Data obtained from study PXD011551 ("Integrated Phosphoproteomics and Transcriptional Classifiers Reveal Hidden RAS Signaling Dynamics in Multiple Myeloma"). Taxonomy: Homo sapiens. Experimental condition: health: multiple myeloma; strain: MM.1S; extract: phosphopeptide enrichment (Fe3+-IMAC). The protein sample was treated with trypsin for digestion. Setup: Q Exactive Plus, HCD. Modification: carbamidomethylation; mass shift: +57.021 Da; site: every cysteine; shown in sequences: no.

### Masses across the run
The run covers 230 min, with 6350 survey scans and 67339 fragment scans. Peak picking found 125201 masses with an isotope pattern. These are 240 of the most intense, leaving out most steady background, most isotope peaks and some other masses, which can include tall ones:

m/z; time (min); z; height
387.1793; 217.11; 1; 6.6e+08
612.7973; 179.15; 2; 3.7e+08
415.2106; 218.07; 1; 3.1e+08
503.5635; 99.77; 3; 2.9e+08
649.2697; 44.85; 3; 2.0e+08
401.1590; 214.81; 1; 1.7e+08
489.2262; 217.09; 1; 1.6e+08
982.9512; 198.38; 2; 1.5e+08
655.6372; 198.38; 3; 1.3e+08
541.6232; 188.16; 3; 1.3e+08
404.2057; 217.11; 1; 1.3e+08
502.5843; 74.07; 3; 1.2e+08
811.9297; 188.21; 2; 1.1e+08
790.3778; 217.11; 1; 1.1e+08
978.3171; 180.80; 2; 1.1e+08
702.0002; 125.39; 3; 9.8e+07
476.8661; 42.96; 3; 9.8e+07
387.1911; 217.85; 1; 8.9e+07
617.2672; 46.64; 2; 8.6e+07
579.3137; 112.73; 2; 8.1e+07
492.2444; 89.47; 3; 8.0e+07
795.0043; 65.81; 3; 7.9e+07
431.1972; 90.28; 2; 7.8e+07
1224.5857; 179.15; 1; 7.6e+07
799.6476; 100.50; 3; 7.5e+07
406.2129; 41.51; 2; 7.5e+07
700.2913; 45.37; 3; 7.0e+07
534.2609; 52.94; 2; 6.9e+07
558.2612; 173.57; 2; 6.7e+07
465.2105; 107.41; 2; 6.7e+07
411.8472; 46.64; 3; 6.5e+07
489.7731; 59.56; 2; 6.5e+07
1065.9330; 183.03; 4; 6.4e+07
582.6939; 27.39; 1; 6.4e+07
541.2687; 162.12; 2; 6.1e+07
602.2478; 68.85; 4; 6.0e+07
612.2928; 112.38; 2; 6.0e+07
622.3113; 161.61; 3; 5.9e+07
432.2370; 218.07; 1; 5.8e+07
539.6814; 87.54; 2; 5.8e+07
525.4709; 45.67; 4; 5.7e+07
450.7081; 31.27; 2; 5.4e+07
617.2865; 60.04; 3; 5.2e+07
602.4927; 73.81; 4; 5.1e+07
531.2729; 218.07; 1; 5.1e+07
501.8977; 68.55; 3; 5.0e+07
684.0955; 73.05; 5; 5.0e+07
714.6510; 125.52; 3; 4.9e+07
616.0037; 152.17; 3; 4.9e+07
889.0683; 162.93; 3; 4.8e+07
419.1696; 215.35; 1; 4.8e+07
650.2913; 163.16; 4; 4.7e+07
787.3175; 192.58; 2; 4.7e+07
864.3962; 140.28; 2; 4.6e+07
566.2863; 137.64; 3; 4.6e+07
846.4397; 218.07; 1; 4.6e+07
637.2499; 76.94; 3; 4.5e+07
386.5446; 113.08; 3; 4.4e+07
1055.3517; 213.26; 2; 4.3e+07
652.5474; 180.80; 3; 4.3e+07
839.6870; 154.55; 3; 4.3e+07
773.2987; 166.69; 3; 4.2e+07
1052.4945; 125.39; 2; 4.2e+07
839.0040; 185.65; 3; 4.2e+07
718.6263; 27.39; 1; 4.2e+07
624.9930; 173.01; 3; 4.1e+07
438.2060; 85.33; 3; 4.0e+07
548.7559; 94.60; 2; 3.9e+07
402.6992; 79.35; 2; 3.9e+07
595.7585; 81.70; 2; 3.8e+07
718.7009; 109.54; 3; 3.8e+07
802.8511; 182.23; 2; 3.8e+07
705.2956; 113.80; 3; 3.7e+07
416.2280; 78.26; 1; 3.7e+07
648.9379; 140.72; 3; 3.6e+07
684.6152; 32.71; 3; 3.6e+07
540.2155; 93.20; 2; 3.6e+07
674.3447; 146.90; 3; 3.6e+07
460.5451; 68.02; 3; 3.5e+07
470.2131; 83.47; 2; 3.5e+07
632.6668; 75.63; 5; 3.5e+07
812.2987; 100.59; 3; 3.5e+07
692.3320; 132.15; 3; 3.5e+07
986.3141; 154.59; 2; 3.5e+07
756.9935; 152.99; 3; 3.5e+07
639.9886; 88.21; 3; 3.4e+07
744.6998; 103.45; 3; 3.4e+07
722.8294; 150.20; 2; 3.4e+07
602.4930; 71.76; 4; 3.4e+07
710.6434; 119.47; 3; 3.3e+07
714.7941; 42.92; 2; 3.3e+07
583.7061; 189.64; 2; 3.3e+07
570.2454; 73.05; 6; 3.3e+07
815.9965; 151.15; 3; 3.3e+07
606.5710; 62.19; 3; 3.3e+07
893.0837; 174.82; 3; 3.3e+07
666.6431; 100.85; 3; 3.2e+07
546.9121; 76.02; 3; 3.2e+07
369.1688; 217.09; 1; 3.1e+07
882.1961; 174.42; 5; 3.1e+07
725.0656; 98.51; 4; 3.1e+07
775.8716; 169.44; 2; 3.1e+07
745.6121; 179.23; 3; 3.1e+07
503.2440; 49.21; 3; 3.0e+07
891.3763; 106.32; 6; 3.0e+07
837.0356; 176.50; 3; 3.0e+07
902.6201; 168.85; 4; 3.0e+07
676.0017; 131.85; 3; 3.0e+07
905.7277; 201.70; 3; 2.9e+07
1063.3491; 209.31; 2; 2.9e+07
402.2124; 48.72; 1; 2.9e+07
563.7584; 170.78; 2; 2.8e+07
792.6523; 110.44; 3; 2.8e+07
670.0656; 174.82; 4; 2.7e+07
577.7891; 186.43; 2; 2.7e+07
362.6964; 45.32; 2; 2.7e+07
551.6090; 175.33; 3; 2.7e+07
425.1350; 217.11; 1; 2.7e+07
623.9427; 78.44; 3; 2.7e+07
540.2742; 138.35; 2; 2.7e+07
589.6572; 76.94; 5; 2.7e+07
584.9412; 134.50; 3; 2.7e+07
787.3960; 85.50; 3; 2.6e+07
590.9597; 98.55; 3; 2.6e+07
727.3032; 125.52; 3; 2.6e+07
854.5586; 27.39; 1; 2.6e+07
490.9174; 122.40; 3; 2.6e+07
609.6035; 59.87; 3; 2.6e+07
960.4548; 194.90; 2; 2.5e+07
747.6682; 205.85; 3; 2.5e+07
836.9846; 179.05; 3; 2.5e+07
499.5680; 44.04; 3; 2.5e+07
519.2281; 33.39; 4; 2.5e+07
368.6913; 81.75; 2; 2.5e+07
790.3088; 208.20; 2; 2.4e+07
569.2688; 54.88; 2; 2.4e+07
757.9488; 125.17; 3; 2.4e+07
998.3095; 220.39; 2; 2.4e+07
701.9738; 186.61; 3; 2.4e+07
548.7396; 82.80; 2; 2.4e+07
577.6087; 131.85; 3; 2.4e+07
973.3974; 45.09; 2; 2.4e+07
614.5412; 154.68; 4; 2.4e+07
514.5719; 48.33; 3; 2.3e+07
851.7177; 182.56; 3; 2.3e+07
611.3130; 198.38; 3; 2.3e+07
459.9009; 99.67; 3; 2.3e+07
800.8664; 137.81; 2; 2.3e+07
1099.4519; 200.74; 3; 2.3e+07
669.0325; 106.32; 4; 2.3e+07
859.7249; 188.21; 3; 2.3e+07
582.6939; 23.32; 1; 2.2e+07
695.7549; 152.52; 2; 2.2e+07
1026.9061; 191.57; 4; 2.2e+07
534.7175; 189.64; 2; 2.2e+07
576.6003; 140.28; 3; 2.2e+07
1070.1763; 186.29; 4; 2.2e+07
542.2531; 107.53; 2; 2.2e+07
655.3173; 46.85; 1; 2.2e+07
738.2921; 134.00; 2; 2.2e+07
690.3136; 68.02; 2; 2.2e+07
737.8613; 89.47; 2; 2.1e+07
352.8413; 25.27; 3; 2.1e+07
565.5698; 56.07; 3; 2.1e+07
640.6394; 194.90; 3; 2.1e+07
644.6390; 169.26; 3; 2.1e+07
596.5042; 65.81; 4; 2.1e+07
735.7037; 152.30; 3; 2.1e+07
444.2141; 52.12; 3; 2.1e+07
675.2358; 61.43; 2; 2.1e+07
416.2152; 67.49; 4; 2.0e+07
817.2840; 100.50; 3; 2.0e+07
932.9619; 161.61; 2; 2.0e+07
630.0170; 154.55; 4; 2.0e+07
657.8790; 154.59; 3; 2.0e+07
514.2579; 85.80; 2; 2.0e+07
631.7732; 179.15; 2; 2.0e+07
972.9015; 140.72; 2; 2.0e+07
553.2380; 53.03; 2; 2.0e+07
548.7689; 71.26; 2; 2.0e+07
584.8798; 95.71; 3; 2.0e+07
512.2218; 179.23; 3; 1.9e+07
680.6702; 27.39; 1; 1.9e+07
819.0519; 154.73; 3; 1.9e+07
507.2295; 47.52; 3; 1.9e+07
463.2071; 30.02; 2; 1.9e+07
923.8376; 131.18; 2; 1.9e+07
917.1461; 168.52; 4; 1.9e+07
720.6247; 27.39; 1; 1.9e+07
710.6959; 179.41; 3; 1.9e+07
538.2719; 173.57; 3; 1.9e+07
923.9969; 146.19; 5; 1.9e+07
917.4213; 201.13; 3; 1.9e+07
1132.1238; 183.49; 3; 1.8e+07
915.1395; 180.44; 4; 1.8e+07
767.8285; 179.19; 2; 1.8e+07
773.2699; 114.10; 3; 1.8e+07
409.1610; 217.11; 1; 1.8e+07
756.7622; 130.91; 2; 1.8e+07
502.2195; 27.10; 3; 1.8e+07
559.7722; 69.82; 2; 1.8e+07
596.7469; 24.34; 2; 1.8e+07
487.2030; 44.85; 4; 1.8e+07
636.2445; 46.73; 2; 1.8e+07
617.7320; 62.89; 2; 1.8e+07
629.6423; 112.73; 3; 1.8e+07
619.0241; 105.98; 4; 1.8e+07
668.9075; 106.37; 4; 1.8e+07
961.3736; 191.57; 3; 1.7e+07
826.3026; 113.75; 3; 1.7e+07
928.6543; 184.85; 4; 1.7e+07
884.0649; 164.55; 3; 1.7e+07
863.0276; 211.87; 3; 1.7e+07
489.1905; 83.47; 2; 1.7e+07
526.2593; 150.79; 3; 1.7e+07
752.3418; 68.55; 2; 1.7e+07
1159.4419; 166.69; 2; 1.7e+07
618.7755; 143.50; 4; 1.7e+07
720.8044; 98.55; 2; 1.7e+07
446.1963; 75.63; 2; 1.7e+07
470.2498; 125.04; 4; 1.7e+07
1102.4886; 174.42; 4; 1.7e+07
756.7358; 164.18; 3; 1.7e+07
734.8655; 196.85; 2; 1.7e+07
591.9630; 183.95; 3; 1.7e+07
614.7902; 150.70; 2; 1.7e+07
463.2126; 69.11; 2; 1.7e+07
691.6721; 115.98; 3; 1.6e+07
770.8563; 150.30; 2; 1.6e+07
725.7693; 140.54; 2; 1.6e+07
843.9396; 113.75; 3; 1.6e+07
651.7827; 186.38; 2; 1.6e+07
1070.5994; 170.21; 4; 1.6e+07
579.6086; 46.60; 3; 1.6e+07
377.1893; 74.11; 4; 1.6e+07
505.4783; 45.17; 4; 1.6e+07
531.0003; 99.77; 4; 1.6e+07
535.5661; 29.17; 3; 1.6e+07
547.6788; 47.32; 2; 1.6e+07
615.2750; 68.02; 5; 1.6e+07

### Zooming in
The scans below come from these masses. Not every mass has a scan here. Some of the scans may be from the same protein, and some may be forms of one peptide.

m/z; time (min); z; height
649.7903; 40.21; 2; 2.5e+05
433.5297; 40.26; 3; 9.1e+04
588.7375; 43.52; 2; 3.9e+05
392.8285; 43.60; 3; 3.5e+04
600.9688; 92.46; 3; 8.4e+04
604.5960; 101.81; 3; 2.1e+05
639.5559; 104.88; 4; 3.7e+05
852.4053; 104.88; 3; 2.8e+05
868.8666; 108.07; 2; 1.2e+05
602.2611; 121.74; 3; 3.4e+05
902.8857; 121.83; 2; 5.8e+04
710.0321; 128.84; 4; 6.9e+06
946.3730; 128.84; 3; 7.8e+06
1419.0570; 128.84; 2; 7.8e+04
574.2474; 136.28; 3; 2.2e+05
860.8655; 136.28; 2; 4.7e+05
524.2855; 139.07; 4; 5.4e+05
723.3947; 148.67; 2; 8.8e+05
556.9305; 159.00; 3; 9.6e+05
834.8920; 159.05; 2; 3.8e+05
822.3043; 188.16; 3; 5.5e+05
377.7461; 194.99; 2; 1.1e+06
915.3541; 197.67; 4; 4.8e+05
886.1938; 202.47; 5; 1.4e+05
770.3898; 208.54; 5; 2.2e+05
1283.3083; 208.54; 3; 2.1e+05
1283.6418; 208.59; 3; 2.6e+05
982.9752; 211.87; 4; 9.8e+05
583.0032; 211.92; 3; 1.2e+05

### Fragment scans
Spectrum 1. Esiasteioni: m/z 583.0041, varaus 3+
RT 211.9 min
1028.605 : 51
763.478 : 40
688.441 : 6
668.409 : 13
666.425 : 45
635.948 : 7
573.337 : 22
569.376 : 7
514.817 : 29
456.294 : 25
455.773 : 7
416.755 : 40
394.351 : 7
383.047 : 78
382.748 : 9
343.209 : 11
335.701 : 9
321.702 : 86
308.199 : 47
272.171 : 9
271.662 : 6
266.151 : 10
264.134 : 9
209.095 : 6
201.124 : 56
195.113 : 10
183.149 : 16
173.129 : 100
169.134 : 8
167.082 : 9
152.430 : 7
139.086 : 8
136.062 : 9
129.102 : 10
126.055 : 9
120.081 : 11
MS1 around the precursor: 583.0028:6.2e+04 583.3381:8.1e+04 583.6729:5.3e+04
Peptide: SLIPPIPVS(ph)PPILAPR
Conf.: 99%
Lower-ranked matches: none
Source protein: DNA-binding protein RFX5 (RFX5, P48382)
Peak assignments: 173.129: a2, 195.113: int(PP), 201.124: b2, 272.171: y2, 308.199: int(IPP), 343.209: y3, 416.755: y8-H3PO4²⁺, 456.294: y4, 514.817: y10-H3PO4²⁺, 569.376: y5, 666.425: y6, 668.409: y13-H3PO4²⁺, 763.478: y7, 1028.605: y10-H3PO4

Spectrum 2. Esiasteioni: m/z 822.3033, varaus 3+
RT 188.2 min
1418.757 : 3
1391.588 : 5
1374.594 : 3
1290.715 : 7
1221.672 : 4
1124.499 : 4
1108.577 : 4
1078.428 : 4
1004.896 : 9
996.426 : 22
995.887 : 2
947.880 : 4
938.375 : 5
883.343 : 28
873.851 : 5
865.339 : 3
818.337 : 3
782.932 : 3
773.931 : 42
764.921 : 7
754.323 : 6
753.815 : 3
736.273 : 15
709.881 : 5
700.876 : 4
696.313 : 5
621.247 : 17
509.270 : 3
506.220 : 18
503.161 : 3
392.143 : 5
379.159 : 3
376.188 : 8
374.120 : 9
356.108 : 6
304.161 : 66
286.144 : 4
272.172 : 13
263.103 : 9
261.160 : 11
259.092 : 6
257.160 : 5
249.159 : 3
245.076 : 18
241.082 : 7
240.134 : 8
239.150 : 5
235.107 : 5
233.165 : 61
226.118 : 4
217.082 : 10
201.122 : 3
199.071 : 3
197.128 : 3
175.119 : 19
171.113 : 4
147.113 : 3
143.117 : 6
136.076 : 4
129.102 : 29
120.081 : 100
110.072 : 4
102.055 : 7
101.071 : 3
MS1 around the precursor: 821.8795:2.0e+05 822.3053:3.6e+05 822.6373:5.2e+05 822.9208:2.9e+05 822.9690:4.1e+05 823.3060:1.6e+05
Peptide: LFDEEEDS(ph)S(ph)EKLFDDSDER
Conf.: 99%
Lower-ranked matches: none
Source protein: 17S U2 SnRNP complex component HTATSF1 (HTATSF1, O43719)
Peak assignments: 102.055: E immonium, 120.081: F immonium, 175.119: y1, 217.082: int(DE-CO), 233.165: a2, 235.107: int(FD-CO), 241.082: int(EE-H2O), 245.076: int(DE), 259.092: int(EE), 261.160: b2, 263.103: int(FD), 304.161: y2, 356.108: int(DEE-H2O), 374.120: int(DEE), 376.188: b3, 392.143: int(FDE), 503.161: int(DEEE), 506.220: y4, 621.247: y5, 736.273: y6, 865.339: y7-H2O, 873.851: b14-H3PO4²⁺, 883.343: y7, 996.426: y8

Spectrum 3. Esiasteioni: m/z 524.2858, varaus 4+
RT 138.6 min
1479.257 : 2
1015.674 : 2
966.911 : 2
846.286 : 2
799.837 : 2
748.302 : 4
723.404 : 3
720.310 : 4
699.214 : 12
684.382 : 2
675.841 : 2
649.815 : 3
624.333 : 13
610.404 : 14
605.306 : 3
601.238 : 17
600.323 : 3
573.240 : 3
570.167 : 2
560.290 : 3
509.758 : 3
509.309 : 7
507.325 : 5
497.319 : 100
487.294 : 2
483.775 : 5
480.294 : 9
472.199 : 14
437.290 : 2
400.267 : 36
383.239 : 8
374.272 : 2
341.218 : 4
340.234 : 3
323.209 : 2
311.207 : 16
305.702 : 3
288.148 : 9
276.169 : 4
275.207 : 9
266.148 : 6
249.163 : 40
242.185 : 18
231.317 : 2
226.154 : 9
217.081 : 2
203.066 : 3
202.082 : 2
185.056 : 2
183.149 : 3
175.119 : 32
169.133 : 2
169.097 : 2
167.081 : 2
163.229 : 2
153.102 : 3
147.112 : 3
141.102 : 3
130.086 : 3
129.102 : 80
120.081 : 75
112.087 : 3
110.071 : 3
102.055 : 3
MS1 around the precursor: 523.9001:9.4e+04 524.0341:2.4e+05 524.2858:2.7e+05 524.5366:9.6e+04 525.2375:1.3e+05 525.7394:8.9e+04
Peptide: GRPQQRS(ph)HISRTLPKPR
Conf.: 45%
Lower-ranked matches: GRPQQRSHIS(ph)RTLPKPR, probability 30%; GRPQQRSHISRT(ph)LPKPR, probability 15%
The site of the modification is ambiguous.
Source protein: Acrosomal protein KIAA1210 (KIAA1210, Q9ULL0)
Peak assignments for the leading candidate: 110.071: H immonium, 112.087: R-NH3 immonium, 175.119: y1, 249.163: y4²⁺, 305.702: y5²⁺, 323.209: int(PKP), 383.239: y3-NH3, 400.267: y3, 480.294: y4-NH3, 497.319: y4, 610.404: y5, 723.404: b6

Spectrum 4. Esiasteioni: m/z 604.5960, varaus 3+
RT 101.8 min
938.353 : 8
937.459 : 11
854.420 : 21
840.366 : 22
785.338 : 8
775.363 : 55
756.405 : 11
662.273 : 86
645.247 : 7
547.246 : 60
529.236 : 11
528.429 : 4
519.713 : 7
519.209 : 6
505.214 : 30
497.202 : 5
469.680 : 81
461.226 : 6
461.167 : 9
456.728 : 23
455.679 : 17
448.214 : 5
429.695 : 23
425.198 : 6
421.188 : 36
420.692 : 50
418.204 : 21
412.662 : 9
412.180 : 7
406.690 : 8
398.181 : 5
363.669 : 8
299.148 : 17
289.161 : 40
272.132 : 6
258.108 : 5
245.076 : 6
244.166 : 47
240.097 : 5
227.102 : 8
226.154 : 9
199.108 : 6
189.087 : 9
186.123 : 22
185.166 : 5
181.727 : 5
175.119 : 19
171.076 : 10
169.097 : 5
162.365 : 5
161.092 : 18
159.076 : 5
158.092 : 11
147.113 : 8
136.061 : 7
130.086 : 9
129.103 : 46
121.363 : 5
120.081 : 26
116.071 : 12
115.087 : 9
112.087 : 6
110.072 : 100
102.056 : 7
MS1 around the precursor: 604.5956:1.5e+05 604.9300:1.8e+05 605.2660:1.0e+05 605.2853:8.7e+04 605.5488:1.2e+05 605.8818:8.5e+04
Peptide: HFRSS(ph)ENVLDEEGGR
Conf.: 60%
Lower-ranked matches: HFRS(ph)SENVLDEEGGR, probability 40%
The site of the modification is ambiguous.
Source protein: Microtubule-associated serine/threonine-protein kinase 3 (MAST3, O60307)
Peak assignments for the leading candidate: 102.056: E immonium, 110.072: H immonium, 112.087: R-NH3 immonium, 120.081: F immonium, 158.092: y1-NH3, 175.119: y1, 245.076: int(DE), 272.132: y3-NH3, 289.161: y3, 299.148: b5-H3PO4²⁺, 363.669: b6-H3PO4²⁺, 412.662: b6²⁺, 418.204: y4, 420.692: b7-H3PO4²⁺, 461.167: b7-NH3²⁺, 469.680: b7²⁺, 519.209: b8²⁺, 519.713: b8²⁺ M+1, 529.236: y5-H2O, 547.246: y5, 645.247: y6-NH3, 662.273: y6, 775.363: y7, 840.366: b7-H3PO4, 938.353: b7

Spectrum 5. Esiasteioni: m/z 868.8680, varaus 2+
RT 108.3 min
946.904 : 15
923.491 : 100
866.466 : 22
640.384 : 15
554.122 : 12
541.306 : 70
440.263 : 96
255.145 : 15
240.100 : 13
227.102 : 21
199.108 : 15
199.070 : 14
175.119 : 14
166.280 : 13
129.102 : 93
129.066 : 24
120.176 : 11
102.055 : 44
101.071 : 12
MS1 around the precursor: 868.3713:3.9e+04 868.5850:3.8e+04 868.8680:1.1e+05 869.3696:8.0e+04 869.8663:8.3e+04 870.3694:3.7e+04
Peptide: GSES(ph)PEM(ox)GPEVTPAPR
Conf.: 85%
Lower-ranked matches: GS(ph)ESPEM(ox)GPEVTPAPR, probability 5%
The site of the modification is ambiguous.
Source protein: DNA-binding protein RFX5 (RFX5, P48382)
Peak assignments for the leading candidate: 102.055: E immonium, 175.119: y1, 199.108: int(TP), 227.102: int(PE), 255.145: y2-NH3, 440.263: y4, 541.306: y5, 640.384: y6, 866.466: y8, 923.491: y9

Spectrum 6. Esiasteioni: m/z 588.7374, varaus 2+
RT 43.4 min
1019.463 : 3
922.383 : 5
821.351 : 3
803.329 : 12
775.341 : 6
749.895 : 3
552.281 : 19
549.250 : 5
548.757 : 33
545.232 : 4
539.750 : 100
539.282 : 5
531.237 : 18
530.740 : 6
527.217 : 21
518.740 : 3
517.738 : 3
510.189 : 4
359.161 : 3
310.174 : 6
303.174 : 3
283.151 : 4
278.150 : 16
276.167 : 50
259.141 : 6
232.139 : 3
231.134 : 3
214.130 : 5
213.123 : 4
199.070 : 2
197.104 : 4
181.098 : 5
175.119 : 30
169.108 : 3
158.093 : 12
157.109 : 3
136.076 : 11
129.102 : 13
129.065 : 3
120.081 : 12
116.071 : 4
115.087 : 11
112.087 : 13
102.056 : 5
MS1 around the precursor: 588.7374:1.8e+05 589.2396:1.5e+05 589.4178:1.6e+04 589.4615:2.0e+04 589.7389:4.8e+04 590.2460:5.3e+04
Peptide: RGS(ph)EDFETR
Conf.: 99%
Lower-ranked matches: none
Source protein: BCLAF1 and THRAP3 family member 3 (BCLAF3, A2AJT9)
Peak assignments: 102.056: E immonium, 112.087: R-NH3 immonium, 120.081: F immonium, 157.109: y1-H2O, 158.093: y1-NH3, 175.119: y1, 197.104: b2-NH3, 214.130: b2, 259.141: y2-NH3, 276.167: y2, 283.151: b3-H3PO4, 527.217: b5-H3PO4, 539.750: parent-H3PO4²⁺, 552.281: y4, 803.329: b7-H3PO4, 922.383: y8-H3PO4

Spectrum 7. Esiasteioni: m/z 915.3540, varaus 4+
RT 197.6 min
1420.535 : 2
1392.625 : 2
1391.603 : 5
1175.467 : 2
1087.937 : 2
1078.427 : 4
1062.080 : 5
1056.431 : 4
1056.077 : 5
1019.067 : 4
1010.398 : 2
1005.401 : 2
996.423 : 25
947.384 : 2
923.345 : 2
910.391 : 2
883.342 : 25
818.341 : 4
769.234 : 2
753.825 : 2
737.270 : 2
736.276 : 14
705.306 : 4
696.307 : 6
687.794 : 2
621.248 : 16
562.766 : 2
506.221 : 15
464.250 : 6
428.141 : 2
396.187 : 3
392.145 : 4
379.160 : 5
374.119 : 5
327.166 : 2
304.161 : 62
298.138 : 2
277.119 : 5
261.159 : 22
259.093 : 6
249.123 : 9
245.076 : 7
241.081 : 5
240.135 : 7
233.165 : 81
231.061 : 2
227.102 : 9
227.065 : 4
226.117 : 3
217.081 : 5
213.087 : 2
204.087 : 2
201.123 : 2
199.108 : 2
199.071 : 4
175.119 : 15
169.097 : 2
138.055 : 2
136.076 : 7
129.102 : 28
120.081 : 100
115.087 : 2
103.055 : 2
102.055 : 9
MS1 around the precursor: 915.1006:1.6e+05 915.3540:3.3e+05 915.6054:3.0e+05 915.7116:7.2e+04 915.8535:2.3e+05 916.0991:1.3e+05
Peptide: LFEDDDS(ph)NEKLFDEEEDSS(ph)EKLFDDSDER at M+1
Conf.: 45%
Lower-ranked matches: LFEDDDS(ph)NEKLFDEEEDS(ph)SEKLFDDSDER at M+1, probability 40%
The site of the modification is ambiguous.
Source protein: 17S U2 SnRNP complex component HTATSF1 (HTATSF1, O43719)
Peak assignments for the leading candidate: 102.055: E immonium, 120.081: F immonium, 175.119: y1, 217.081: int(ED-CO), 227.065: int(ED-H2O), 231.061: int(DD), 233.165: a2, 241.081: int(EE-H2O), 245.076: int(ED), 249.123: int(FE-CO), 259.093: int(EE), 261.159: b2, 277.119: int(FE), 304.161: y2, 374.119: int(DEE), 392.145: int(FED), 506.221: y4, 562.766: y9²⁺, 621.248: y5, 705.306: y12-H3PO4²⁺, 736.276: y6, 883.342: y7, 996.423: y8

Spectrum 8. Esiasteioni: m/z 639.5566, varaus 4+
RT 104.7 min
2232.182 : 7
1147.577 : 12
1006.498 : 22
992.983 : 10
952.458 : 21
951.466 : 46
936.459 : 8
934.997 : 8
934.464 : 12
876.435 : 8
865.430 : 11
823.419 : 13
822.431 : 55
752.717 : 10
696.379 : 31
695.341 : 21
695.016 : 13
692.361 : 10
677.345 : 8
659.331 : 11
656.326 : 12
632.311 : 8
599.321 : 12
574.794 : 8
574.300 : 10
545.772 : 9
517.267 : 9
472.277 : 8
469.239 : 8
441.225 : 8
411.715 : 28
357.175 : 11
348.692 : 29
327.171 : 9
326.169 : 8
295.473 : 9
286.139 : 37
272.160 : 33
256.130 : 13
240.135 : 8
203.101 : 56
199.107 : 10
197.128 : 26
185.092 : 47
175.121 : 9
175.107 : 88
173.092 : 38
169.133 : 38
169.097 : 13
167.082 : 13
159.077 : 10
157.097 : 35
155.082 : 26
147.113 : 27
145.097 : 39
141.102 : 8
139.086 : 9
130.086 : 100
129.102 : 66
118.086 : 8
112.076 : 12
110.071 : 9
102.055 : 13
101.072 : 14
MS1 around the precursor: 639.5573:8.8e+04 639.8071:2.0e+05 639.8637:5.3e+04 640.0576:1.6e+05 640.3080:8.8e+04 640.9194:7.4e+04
Peptide: TTTAAGSSHSRPGVPVEGS(ph)PGRNPGV
Conf.: 85%
Lower-ranked matches: none
Source protein: Metal transporter CNNM3 (CNNM3, Q8NE01)
Peak assignments: 102.055: E immonium, 110.071: H immonium, 118.086: y1, 145.097: int(TA-CO), 155.082: int(PG), 157.097: y2-H2O, 169.133: int(VP-CO), 173.092: int(TA), 175.107: y2, 185.092: b2-H2O, 197.128: int(VP), 203.101: b2, 272.160: y3, 286.139: b3-H2O, 326.169: int(PVE), 348.692: y7²⁺, 357.175: b4-H2O, 411.715: y9-H3PO4²⁺, 574.300: y12-H3PO4²⁺, 599.321: y6, 695.341: b15-H2O²⁺, 696.379: y7, 951.466: y10-H3PO4, 1006.498: y21-H3PO4²⁺, 1147.577: y12-H3PO4

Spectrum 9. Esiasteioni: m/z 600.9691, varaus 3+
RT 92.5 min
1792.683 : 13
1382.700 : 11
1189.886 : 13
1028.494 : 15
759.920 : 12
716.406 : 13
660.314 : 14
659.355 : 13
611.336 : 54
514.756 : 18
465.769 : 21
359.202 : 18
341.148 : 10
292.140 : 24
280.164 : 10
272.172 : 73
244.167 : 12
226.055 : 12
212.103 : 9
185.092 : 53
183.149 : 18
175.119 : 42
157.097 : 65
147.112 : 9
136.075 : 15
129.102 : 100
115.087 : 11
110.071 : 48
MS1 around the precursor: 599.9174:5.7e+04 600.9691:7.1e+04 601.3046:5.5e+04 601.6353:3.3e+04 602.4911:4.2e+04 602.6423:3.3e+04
Peptide: SPSPLPGHPPAPARS(ph)PR
Conf.: 90%
Lower-ranked matches: none
Source protein: Microtubule-associated serine/threonine-protein kinase 3 (MAST3, O60307)
Peak assignments: 110.071: H immonium, 157.097: a2, 175.119: y1, 185.092: b2, 272.172: y2, 292.140: int(PGH), 465.769: y9-H3PO4²⁺, 514.756: y9²⁺, 611.336: y12-H3PO4²⁺, 716.406: y14-H3PO4²⁺, 759.920: y15-H3PO4²⁺, 1028.494: y9

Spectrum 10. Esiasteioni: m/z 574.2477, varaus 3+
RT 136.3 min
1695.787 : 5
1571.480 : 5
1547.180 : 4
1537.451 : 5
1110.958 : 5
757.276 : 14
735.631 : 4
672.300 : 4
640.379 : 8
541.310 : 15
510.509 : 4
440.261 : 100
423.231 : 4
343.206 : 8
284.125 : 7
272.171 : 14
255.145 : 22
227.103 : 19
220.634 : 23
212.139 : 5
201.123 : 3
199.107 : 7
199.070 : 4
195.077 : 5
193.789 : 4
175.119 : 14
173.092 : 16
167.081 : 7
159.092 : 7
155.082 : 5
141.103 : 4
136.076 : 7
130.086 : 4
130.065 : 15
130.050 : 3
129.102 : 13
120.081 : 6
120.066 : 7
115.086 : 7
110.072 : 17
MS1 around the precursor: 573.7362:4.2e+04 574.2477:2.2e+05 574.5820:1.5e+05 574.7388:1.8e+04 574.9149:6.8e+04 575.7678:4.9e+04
Compared with scan 5, this peptide measures about 16.00 Da lighter. Shared peaks include that scan's y1, y4, y5 and y6.
Peptide: GSES(ph)PEMGPEVTPAPR
Conf.: 85%
Lower-ranked matches: GS(ph)ESPEMGPEVTPAPR, probability 5%
The site of the modification is ambiguous.
Source protein: DNA-binding protein RFX5 (RFX5, P48382)
Peak assignments for the leading candidate: 155.082: int(GP), 175.119: y1, 199.107: int(TP), 201.123: int(VT), 220.634: y4²⁺, 227.103: int(PE), 255.145: y2-NH3, 272.171: y2, 284.125: int(GPE), 343.206: y3, 423.231: y4-NH3, 440.261: y4, 541.310: y5, 640.379: y6, 757.276: b8-H3PO4

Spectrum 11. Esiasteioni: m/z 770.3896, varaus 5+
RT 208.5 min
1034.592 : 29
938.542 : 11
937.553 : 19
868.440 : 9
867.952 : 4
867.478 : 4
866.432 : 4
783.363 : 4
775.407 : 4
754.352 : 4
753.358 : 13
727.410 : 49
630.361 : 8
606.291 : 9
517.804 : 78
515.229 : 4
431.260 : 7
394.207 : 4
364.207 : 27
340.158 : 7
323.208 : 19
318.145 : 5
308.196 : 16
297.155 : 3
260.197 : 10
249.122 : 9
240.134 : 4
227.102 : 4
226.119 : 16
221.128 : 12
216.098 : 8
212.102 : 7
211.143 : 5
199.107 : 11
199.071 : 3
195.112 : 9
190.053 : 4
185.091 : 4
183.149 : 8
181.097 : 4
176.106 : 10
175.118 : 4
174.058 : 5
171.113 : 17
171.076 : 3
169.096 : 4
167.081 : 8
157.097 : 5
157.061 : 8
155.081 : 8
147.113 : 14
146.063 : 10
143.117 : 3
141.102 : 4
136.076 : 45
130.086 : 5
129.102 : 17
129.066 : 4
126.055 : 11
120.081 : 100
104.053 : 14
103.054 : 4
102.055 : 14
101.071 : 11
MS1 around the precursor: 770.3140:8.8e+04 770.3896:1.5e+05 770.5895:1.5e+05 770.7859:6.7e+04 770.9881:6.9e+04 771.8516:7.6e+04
Peptide: FTSSQTQS(ph)PTPPKPPSPSFELGLSSFPPLPGAAGNLK at M+1
Conf.: 20%
Lower-ranked matches: FTSSQTQSPTPPKPPS(ph)PSFELGLSSFPPLPGAAGNLK at M+1, probability 10%; FTSSQTQSPT(ph)PPKPPSPSFELGLSSFPPLPGAAGNLK at M+1, probability 5%
The site of the modification is ambiguous.
Source protein: La-related protein 4B (LARP4B, Q92615), if the peptide is right
Peak assignments for the leading candidate: 101.071: Q immonium, 102.055: E immonium, 120.081: F immonium, 129.066: int(GA), 129.102: y1-H2O, 130.086: y1-NH3, 143.117: int(LG-CO), 147.113: y1, 155.081: int(PG), 157.097: int(PS-CO), 167.081: int(PS-H2O), 171.113: int(LG), 181.097: int(PT-H2O), 183.149: int(PL-CO), 185.091: int(PS), 195.112: int(PP), 199.107: int(PT), 211.143: int(PL), 216.098: int(SQ), 221.128: a2, 226.119: int(PGA), 249.122: b2, 260.197: y2, 297.155: int(PGAA), 308.196: int(PPL), 318.145: b3-H2O, 323.208: int(PPK), 364.207: y8²⁺, 431.260: y4, 517.804: y11²⁺, 630.361: y7, 727.410: y8, 937.553: y10, 1034.592: y11

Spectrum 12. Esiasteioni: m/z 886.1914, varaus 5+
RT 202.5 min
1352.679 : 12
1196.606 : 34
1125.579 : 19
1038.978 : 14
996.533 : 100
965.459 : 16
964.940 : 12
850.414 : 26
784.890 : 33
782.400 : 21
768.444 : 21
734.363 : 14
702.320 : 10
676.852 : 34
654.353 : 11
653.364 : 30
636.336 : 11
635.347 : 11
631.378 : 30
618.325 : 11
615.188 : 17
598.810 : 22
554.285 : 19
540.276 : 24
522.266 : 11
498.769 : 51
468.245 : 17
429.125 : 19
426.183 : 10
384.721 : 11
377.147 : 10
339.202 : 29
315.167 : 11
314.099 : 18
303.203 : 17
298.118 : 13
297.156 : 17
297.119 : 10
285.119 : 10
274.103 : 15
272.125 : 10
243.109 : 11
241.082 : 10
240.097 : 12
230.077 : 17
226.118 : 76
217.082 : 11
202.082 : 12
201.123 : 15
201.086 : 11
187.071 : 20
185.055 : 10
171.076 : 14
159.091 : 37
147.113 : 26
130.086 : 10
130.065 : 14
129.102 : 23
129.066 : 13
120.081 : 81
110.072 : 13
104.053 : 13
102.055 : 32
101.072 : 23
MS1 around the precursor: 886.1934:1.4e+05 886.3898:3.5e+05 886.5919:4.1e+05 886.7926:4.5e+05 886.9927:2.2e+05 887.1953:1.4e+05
Peptide: LSNPQIEWQNS(ph)TIDSEDGEQFDNMTDGVAEPMHGSLAGVK
Conf.: 40%
Lower-ranked matches: LSNPQIEWQNSTIDS(ph)EDGEQFDNMTDGVAEPMHGSLAGVK, probability 30%; LSNPQIEWQNST(ph)IDSEDGEQFDNMTDGVAEPMHGSLAGVK, probability 20%
The site of the modification is ambiguous.
Source protein: Activity-dependent neuroprotector homeobox protein (ADNP, Q9H2P0)
Peak assignments for the leading candidate: 101.072: Q immonium, 102.055: E immonium, 104.053: M immonium, 110.072: H immonium, 120.081: F immonium, 129.066: int(AG), 129.102: y1-H2O, 130.086: y1-NH3, 147.113: y1, 159.091: W immonium, 187.071: int(GE), 201.086: int(AE), 201.123: b2, 202.082: int(SN), 217.082: int(SE), 226.118: int(PQ), 230.077: int(DN), 243.109: int(QN), 272.125: int(DGV), 274.103: int(TDG), 297.156: b3-H2O, 303.203: y3, 315.167: b3, 339.202: int(PQI), 377.147: int(FDN), 384.721: y8²⁺, 468.245: int(PQIE), 498.769: y10²⁺, 522.266: b5-H2O, 540.276: b5, 554.285: y11-H2O²⁺, 598.810: y12²⁺, 631.378: y7, 635.347: b6-H2O, 636.336: b6-NH3, 653.364: b6, 676.852: y14²⁺, 734.363: y15²⁺, 768.444: y8, 782.400: b7, 784.890: y16²⁺, 850.414: y17²⁺, 964.940: y19²⁺, 996.533: y10, 1125.579: y11, 1196.606: y12, 1352.679: y14

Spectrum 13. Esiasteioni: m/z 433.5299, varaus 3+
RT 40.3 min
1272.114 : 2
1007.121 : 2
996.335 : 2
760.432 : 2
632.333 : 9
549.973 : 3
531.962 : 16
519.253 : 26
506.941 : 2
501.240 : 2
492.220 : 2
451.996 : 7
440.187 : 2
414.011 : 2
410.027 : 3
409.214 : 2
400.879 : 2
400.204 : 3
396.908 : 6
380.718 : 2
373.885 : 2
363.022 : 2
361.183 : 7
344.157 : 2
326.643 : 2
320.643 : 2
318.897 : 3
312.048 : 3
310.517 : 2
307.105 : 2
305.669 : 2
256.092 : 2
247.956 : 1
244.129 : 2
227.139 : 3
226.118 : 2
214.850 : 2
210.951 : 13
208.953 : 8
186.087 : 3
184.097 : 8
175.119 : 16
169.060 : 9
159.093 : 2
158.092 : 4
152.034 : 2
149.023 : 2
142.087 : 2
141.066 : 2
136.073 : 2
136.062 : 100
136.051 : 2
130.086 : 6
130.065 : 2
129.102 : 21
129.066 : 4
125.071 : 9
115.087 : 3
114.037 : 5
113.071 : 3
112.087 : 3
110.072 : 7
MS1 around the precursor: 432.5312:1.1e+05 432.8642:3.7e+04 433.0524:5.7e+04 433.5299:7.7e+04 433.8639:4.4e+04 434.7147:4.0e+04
Peptide: GQS(ph)ADKLGTGER
Conf.: 99%
Lower-ranked matches: none
Source protein: Microtubule-associated serine/threonine-protein kinase 3 (MAST3, O60307)
Peak assignments: 112.087: R-NH3 immonium, 158.092: a2, 169.060: b2-NH3, 175.119: y1, 186.087: b2, 344.157: y3-NH3, 361.183: y3, 380.718: y7²⁺, 501.240: y5-H2O, 519.253: y5, 632.333: y6, 760.432: y7

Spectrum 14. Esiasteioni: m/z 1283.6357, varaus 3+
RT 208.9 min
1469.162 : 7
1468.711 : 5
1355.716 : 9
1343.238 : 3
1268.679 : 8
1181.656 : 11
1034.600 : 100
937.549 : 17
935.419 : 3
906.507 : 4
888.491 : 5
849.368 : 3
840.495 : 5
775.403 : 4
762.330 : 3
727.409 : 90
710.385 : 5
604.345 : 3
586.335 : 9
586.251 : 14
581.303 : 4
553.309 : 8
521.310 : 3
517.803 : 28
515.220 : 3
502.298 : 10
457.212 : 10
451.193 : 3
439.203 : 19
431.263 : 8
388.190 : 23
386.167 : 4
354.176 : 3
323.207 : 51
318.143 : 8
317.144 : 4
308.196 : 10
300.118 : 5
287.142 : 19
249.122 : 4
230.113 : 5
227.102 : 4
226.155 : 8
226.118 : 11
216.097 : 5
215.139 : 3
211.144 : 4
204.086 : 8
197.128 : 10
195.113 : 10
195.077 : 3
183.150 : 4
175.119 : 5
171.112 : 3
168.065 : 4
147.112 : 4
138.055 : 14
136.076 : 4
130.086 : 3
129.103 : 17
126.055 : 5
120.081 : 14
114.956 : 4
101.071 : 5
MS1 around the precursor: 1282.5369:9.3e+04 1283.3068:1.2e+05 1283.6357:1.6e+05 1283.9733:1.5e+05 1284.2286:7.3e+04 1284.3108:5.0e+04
Peptide: FTSSQTQSPTPPKPPS(ph)PSFELGLSSFPPLPGAAGNLK at M+2
Conf.: 40%
Lower-ranked matches: FTSSQTQS(ph)PTPPKPPSPSFELGLSSFPPLPGAAGNLK at M+2, probability 15%; FTSSQTQSPT(ph)PPKPPSPSFELGLSSFPPLPGAAGNLK at M+2, probability 15%; FTSSQTQSPTPPKPPSPS(ph)FELGLSSFPPLPGAAGNLK at M+2, probability 10%
The site of the modification is ambiguous.
Source protein: La-related protein 4B (LARP4B, Q92615), if the peptide is right
Peak assignments for the leading candidate: 101.071: Q immonium, 120.081: F immonium, 129.103: y1-H2O, 130.086: y1-NH3, 147.112: y1, 171.112: int(LG), 183.150: int(PL-CO), 195.113: int(PP), 211.144: int(PL), 216.097: int(SQ), 226.118: int(PGA), 226.155: int(PK), 230.113: int(QT), 249.122: b2, 308.196: int(PPL), 317.144: int(SQT), 318.143: b3-H2O, 323.207: int(PPK), 354.176: int(PGAAG), 431.263: y4, 502.298: y5, 517.803: y11²⁺, 521.310: int(PTPPK), 710.385: y8-NH3, 727.409: y8, 762.330: b7-H2O, 840.495: y9, 849.368: b8-H2O, 937.549: y10, 1034.600: y11, 1181.656: y12, 1268.679: y13, 1355.716: y14

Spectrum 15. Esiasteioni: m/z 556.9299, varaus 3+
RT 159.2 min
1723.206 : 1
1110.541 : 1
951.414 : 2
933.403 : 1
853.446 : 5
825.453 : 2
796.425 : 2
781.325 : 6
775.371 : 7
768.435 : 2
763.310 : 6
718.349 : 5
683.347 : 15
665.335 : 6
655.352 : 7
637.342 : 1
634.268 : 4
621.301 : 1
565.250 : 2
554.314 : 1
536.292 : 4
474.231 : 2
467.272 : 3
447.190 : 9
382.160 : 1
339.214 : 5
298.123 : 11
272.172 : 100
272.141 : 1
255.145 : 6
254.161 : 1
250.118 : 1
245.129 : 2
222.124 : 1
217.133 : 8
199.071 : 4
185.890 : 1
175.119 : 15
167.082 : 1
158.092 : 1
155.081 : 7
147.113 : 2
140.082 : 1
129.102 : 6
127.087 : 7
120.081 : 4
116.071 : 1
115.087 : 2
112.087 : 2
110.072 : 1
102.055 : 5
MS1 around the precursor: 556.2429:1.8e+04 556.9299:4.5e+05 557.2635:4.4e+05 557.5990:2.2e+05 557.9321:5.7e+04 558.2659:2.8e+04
Peptide: RIS(ph)GASELGPFSDPR
Conf.: 99%
Lower-ranked matches: none
Source protein: a variant or close relative of Runt-related transcription factor 2 (RUNX2, Q13950)
Peak assignments: 102.055: E immonium, 112.087: R-NH3 immonium, 120.081: F immonium, 127.087: b2-NH3²⁺, 155.081: int(GP), 158.092: y1-NH3, 175.119: y1, 217.133: int(PF-CO), 245.129: int(PF), 254.161: y2-H2O, 255.145: y2-NH3, 272.172: y2, 339.214: b3-H3PO4, 382.160: b7-H2O²⁺, 447.190: int(PFSD), 467.272: b5-H3PO4, 474.231: y4, 565.250: b5, 621.301: y5, 634.268: b6-H2O, 683.347: b7-H3PO4, 718.349: y6, 763.310: b7-H2O, 775.371: y7, 781.325: b7, 796.425: b8-H3PO4, 853.446: b9-H3PO4

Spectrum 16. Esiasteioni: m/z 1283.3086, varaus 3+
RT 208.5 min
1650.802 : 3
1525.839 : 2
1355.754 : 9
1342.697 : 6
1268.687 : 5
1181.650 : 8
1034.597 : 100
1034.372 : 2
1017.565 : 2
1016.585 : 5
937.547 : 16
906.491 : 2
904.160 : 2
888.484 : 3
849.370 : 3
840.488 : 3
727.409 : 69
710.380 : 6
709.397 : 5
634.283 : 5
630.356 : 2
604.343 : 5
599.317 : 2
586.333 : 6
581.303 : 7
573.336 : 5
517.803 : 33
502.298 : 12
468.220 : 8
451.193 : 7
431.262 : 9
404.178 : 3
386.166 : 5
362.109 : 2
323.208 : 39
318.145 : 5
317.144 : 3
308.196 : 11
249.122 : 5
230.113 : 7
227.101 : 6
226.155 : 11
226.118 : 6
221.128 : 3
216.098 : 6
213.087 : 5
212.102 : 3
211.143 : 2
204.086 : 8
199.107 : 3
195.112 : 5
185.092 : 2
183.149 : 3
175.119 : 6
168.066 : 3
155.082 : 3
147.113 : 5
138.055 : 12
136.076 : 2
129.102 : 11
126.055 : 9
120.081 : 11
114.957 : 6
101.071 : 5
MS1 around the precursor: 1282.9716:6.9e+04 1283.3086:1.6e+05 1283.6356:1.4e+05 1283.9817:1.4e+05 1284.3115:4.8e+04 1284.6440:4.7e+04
Peptide: FTSSQTQSPTPPKPPS(ph)PSFELGLSSFPPLPGAAGNLK at M+1
Conf.: 35%
Lower-ranked matches: FTSSQTQS(ph)PTPPKPPSPSFELGLSSFPPLPGAAGNLK at M+1, probability 20%; FTSSQTQSPT(ph)PPKPPSPSFELGLSSFPPLPGAAGNLK at M+1, probability 15%; FTSSQTQSPTPPKPPSPS(ph)FELGLSSFPPLPGAAGNLK at M+1, probability 5%
The site of the modification is ambiguous.
Source protein: La-related protein 4B (LARP4B, Q92615), if the peptide is right
Peak assignments for the leading candidate: 101.071: Q immonium, 120.081: F immonium, 129.102: y1-H2O, 147.113: y1, 155.082: int(PG), 183.149: int(PL-CO), 185.092: int(SP), 195.112: int(PP), 199.107: int(PT), 211.143: int(PL), 212.102: int(QT-H2O), 216.098: int(SQ), 221.128: a2, 226.118: int(PGA), 226.155: int(PK), 230.113: int(QT), 249.122: b2, 308.196: int(PPL), 317.144: int(SQT), 318.145: b3-H2O, 323.208: int(PPK), 362.109: int(PPS(ph)), 404.178: int(TSSQ), 431.262: y4, 468.220: int(PGAAGN), 502.298: y5, 517.803: y11²⁺, 573.336: y6, 630.356: y7, 634.283: b6-H2O, 710.380: y8-NH3, 727.409: y8, 840.488: y9, 849.370: b8-H2O, 937.547: y10, 1017.565: y11-NH3, 1034.597: y11, 1268.687: y13, 1525.839: y16, 1650.802: b16-H3PO4

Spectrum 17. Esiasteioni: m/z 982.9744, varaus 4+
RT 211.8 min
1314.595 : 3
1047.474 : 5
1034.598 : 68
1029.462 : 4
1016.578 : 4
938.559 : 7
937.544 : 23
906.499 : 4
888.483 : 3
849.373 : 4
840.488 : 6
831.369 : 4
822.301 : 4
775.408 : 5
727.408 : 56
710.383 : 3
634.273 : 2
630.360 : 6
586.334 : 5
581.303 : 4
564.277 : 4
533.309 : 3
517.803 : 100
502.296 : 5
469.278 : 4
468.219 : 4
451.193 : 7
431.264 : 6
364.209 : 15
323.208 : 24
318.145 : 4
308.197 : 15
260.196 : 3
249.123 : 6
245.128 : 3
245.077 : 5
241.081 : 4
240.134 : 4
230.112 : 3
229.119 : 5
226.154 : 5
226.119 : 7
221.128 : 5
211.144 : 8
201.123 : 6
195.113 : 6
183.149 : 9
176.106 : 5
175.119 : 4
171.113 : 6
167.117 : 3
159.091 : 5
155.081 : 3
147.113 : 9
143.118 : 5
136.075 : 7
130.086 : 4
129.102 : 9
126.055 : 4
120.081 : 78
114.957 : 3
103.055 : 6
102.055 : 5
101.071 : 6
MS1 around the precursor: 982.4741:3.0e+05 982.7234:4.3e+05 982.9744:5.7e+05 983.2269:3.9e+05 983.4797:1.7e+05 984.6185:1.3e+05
Peptide: FTSSQTQS(ph)PTPPKPPS(ph)PSFELGLSSFPPLPGAAGNLK at M+2
Conf.: 20%
Lower-ranked matches: FTS(ph)SQTQSPTPPKPPS(ph)PSFELGLSSFPPLPGAAGNLK at M+2, probability 5%; FTSSQTQS(ph)PTPPKPPSPSFELGLS(ph)SFPPLPGAAGNLK at M+2, probability 5%; FTSSQTQSPT(ph)PPKPPS(ph)PSFELGLSSFPPLPGAAGNLK at M+2, probability 5%
The site of the modification is ambiguous.
Source protein: La-related protein 4B (LARP4B, Q92615), if the peptide is right
Peak assignments for the leading candidate: 101.071: Q immonium, 102.055: E immonium, 120.081: F immonium, 129.102: y1-H2O, 130.086: y1-NH3, 143.118: int(LG-CO), 147.113: y1, 155.081: int(PG), 167.117: int(PP-CO), 171.113: int(LG), 183.149: int(PL-CO), 195.113: int(PP), 201.123: int(LS), 211.144: int(PL), 221.128: a2, 226.119: int(PGA), 226.154: int(PK), 230.112: int(QT), 245.128: int(FP), 249.123: b2, 260.196: y2, 308.197: int(PPL), 318.145: b3-H2O, 323.208: int(PPK), 364.209: y8²⁺, 431.264: y4, 468.219: int(PGAAGN), 469.278: y10²⁺, 502.296: y5, 517.803: y11²⁺, 533.309: int(PPLPGA), 630.360: y7, 710.383: y8-NH3, 727.408: y8, 840.488: y9, 849.373: b8-H3PO4, 937.544: y10, 1034.598: y11, 1047.474: b10-H3PO4

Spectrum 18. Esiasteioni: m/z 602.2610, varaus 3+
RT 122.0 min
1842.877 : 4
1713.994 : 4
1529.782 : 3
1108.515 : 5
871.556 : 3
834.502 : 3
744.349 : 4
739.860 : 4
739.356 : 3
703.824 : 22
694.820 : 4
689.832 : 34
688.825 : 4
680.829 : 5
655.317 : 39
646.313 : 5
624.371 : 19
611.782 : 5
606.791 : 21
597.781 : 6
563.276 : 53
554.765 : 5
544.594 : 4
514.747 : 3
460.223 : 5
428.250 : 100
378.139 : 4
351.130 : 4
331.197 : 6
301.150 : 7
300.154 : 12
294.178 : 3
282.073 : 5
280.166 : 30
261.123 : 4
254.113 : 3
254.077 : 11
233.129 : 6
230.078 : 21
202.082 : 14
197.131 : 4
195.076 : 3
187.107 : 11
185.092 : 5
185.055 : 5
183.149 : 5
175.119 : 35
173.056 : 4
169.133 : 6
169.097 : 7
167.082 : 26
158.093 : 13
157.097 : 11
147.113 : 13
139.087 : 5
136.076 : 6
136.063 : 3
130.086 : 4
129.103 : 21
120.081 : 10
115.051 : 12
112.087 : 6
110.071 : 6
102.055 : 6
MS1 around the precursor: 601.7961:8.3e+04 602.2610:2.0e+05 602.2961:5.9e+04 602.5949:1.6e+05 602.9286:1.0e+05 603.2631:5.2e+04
Peptide: GGDVS(ph)PSPYSSSSWRR
Conf.: 98%
Lower-ranked matches: none
Source protein: Cyclin-dependent kinase 13 (CDK13, Q14004)
Peak assignments: 112.087: R-NH3 immonium, 115.051: b2, 136.076: Y immonium, 158.093: y1-NH3, 175.119: y1, 202.082: a3, 230.078: b3, 514.747: y8²⁺, 554.765: y9-NH3²⁺, 563.276: y9²⁺, 597.781: y10-H2O²⁺, 606.791: y10²⁺, 646.313: y11-H2O²⁺, 655.317: y11²⁺, 689.832: y12-H3PO4²⁺, 739.356: y13-H3PO4²⁺, 739.860: y13-H3PO4²⁺ M+1, 1108.515: y9-NH3

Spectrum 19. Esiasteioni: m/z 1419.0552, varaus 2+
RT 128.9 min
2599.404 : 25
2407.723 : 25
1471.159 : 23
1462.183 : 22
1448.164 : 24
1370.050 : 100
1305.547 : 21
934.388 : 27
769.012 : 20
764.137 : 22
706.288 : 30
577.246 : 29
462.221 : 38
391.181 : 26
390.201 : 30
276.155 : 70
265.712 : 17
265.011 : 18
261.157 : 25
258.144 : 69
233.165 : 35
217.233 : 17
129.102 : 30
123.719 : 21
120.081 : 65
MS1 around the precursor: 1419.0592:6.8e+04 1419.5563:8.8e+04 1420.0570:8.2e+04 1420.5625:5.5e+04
Peptide: LFEES(ph)DDKEDEDADGKEVEDADEK
Conf.: 90%
Lower-ranked matches: none
Source protein: 17S U2 SnRNP complex component HTATSF1 (HTATSF1, O43719)
Peak assignments: 120.081: F immonium, 129.102: y1-H2O, 233.165: a2, 258.144: y2-H2O, 261.157: b2, 276.155: y2, 390.201: b3, 391.181: y3, 462.221: y4, 577.246: y5, 706.288: y6, 934.388: y8, 1370.050: parent-H3PO4²⁺

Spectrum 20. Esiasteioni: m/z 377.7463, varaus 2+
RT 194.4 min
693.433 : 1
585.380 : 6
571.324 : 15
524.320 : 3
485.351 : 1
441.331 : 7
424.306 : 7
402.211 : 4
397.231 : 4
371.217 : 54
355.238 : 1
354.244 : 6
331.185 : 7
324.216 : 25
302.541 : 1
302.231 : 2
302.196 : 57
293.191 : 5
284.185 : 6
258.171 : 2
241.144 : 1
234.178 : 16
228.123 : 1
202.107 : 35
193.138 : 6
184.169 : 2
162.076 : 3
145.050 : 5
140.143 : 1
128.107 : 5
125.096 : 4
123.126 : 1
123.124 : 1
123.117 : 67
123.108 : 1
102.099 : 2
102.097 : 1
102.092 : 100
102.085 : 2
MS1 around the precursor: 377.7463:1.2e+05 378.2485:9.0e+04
Peptide: unassigned

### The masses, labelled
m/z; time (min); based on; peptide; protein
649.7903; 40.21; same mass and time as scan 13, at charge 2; GQS(ph)ADKLGTGER; MAST3
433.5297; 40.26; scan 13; GQS(ph)ADKLGTGER; MAST3
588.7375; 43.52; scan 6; RGS(ph)EDFETR; BCLAF3
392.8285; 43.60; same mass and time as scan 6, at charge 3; RGS(ph)EDFETR; BCLAF3
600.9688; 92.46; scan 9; SPSPLPGHPPAPARS(ph)PR; MAST3
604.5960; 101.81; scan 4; HFRSS(ph)ENVLDEEGGR (site uncertain); MAST3
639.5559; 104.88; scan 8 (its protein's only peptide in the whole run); TTTAAGSSHSRPGVPVEGS(ph)PGRNPGV; CNNM3 (rests on one peptide)
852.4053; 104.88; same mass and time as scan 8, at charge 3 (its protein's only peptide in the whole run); TTTAAGSSHSRPGVPVEGS(ph)PGRNPGV; CNNM3 (rests on one peptide)
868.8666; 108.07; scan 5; GSES(ph)PEM(ox)GPEVTPAPR (site uncertain); RFX5
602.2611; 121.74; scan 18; GGDVS(ph)PSPYSSSSWRR; CDK13
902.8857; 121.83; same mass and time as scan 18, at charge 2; GGDVS(ph)PSPYSSSSWRR; CDK13
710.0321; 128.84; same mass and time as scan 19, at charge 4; LFEES(ph)DDKEDEDADGKEVEDADEK; HTATSF1
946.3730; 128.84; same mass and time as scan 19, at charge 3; LFEES(ph)DDKEDEDADGKEVEDADEK; HTATSF1
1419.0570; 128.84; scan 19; LFEES(ph)DDKEDEDADGKEVEDADEK; HTATSF1
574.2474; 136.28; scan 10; GSES(ph)PEMGPEVTPAPR (site uncertain); RFX5
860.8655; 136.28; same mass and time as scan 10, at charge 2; GSES(ph)PEMGPEVTPAPR (site uncertain); RFX5
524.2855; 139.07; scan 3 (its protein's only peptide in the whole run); GRPQQRS(ph)HISRTLPKPR (site uncertain); KIAA1210 (rests on one peptide)
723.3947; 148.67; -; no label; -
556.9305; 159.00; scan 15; RIS(ph)GASELGPFSDPR; a variant or close relative of RUNX2
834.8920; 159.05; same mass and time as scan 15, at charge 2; RIS(ph)GASELGPFSDPR; a variant or close relative of RUNX2
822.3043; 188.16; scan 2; LFDEEEDS(ph)S(ph)EKLFDDSDER; HTATSF1
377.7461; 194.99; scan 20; no label; -
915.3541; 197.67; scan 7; LFEDDDS(ph)NEKLFDEEEDSS(ph)EKLFDDSDER at M+1 (site uncertain); HTATSF1
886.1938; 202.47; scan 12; LSNPQIEWQNS(ph)TIDSEDGEQFDNMTDGVAEPMHGSLAGVK (site uncertain); ADNP
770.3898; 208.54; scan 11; FTSSQTQS(ph)PTPPKPPSPSFELGLSSFPPLPGAAGNLK at M+1 (only a guess); LARP4B, if the peptide is right
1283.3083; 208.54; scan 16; FTSSQTQSPTPPKPPS(ph)PSFELGLSSFPPLPGAAGNLK at M+1 (only a guess); LARP4B, if the peptide is right
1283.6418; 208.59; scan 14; FTSSQTQSPTPPKPPS(ph)PSFELGLSSFPPLPGAAGNLK at M+2 (only a guess); LARP4B, if the peptide is right
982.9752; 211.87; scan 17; FTSSQTQS(ph)PTPPKPPS(ph)PSFELGLSSFPPLPGAAGNLK at M+2 (only a guess); LARP4B, if the peptide is right
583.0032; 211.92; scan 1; SLIPPIPVS(ph)PPILAPR; RFX5

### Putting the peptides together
- Scans 1, 5 and 10: 2 peptides of DNA-binding protein RFX5 (RFX5, P48382). These scans cover residues 182-197 and 339-354 of its 616 residues.
- Scans 2, 7 and 19: 3 peptides of 17S U2 SnRNP complex component HTATSF1 (HTATSF1, O43719). These scans cover residues 672-724 of its 755 residues.
- Scans 4, 9 and 13: 3 peptides of Microtubule-associated serine/threonine-protein kinase 3 (MAST3, O60307). These scans cover residues 131-145, 1201-1217 and 1221-1232 of its 1309 residues.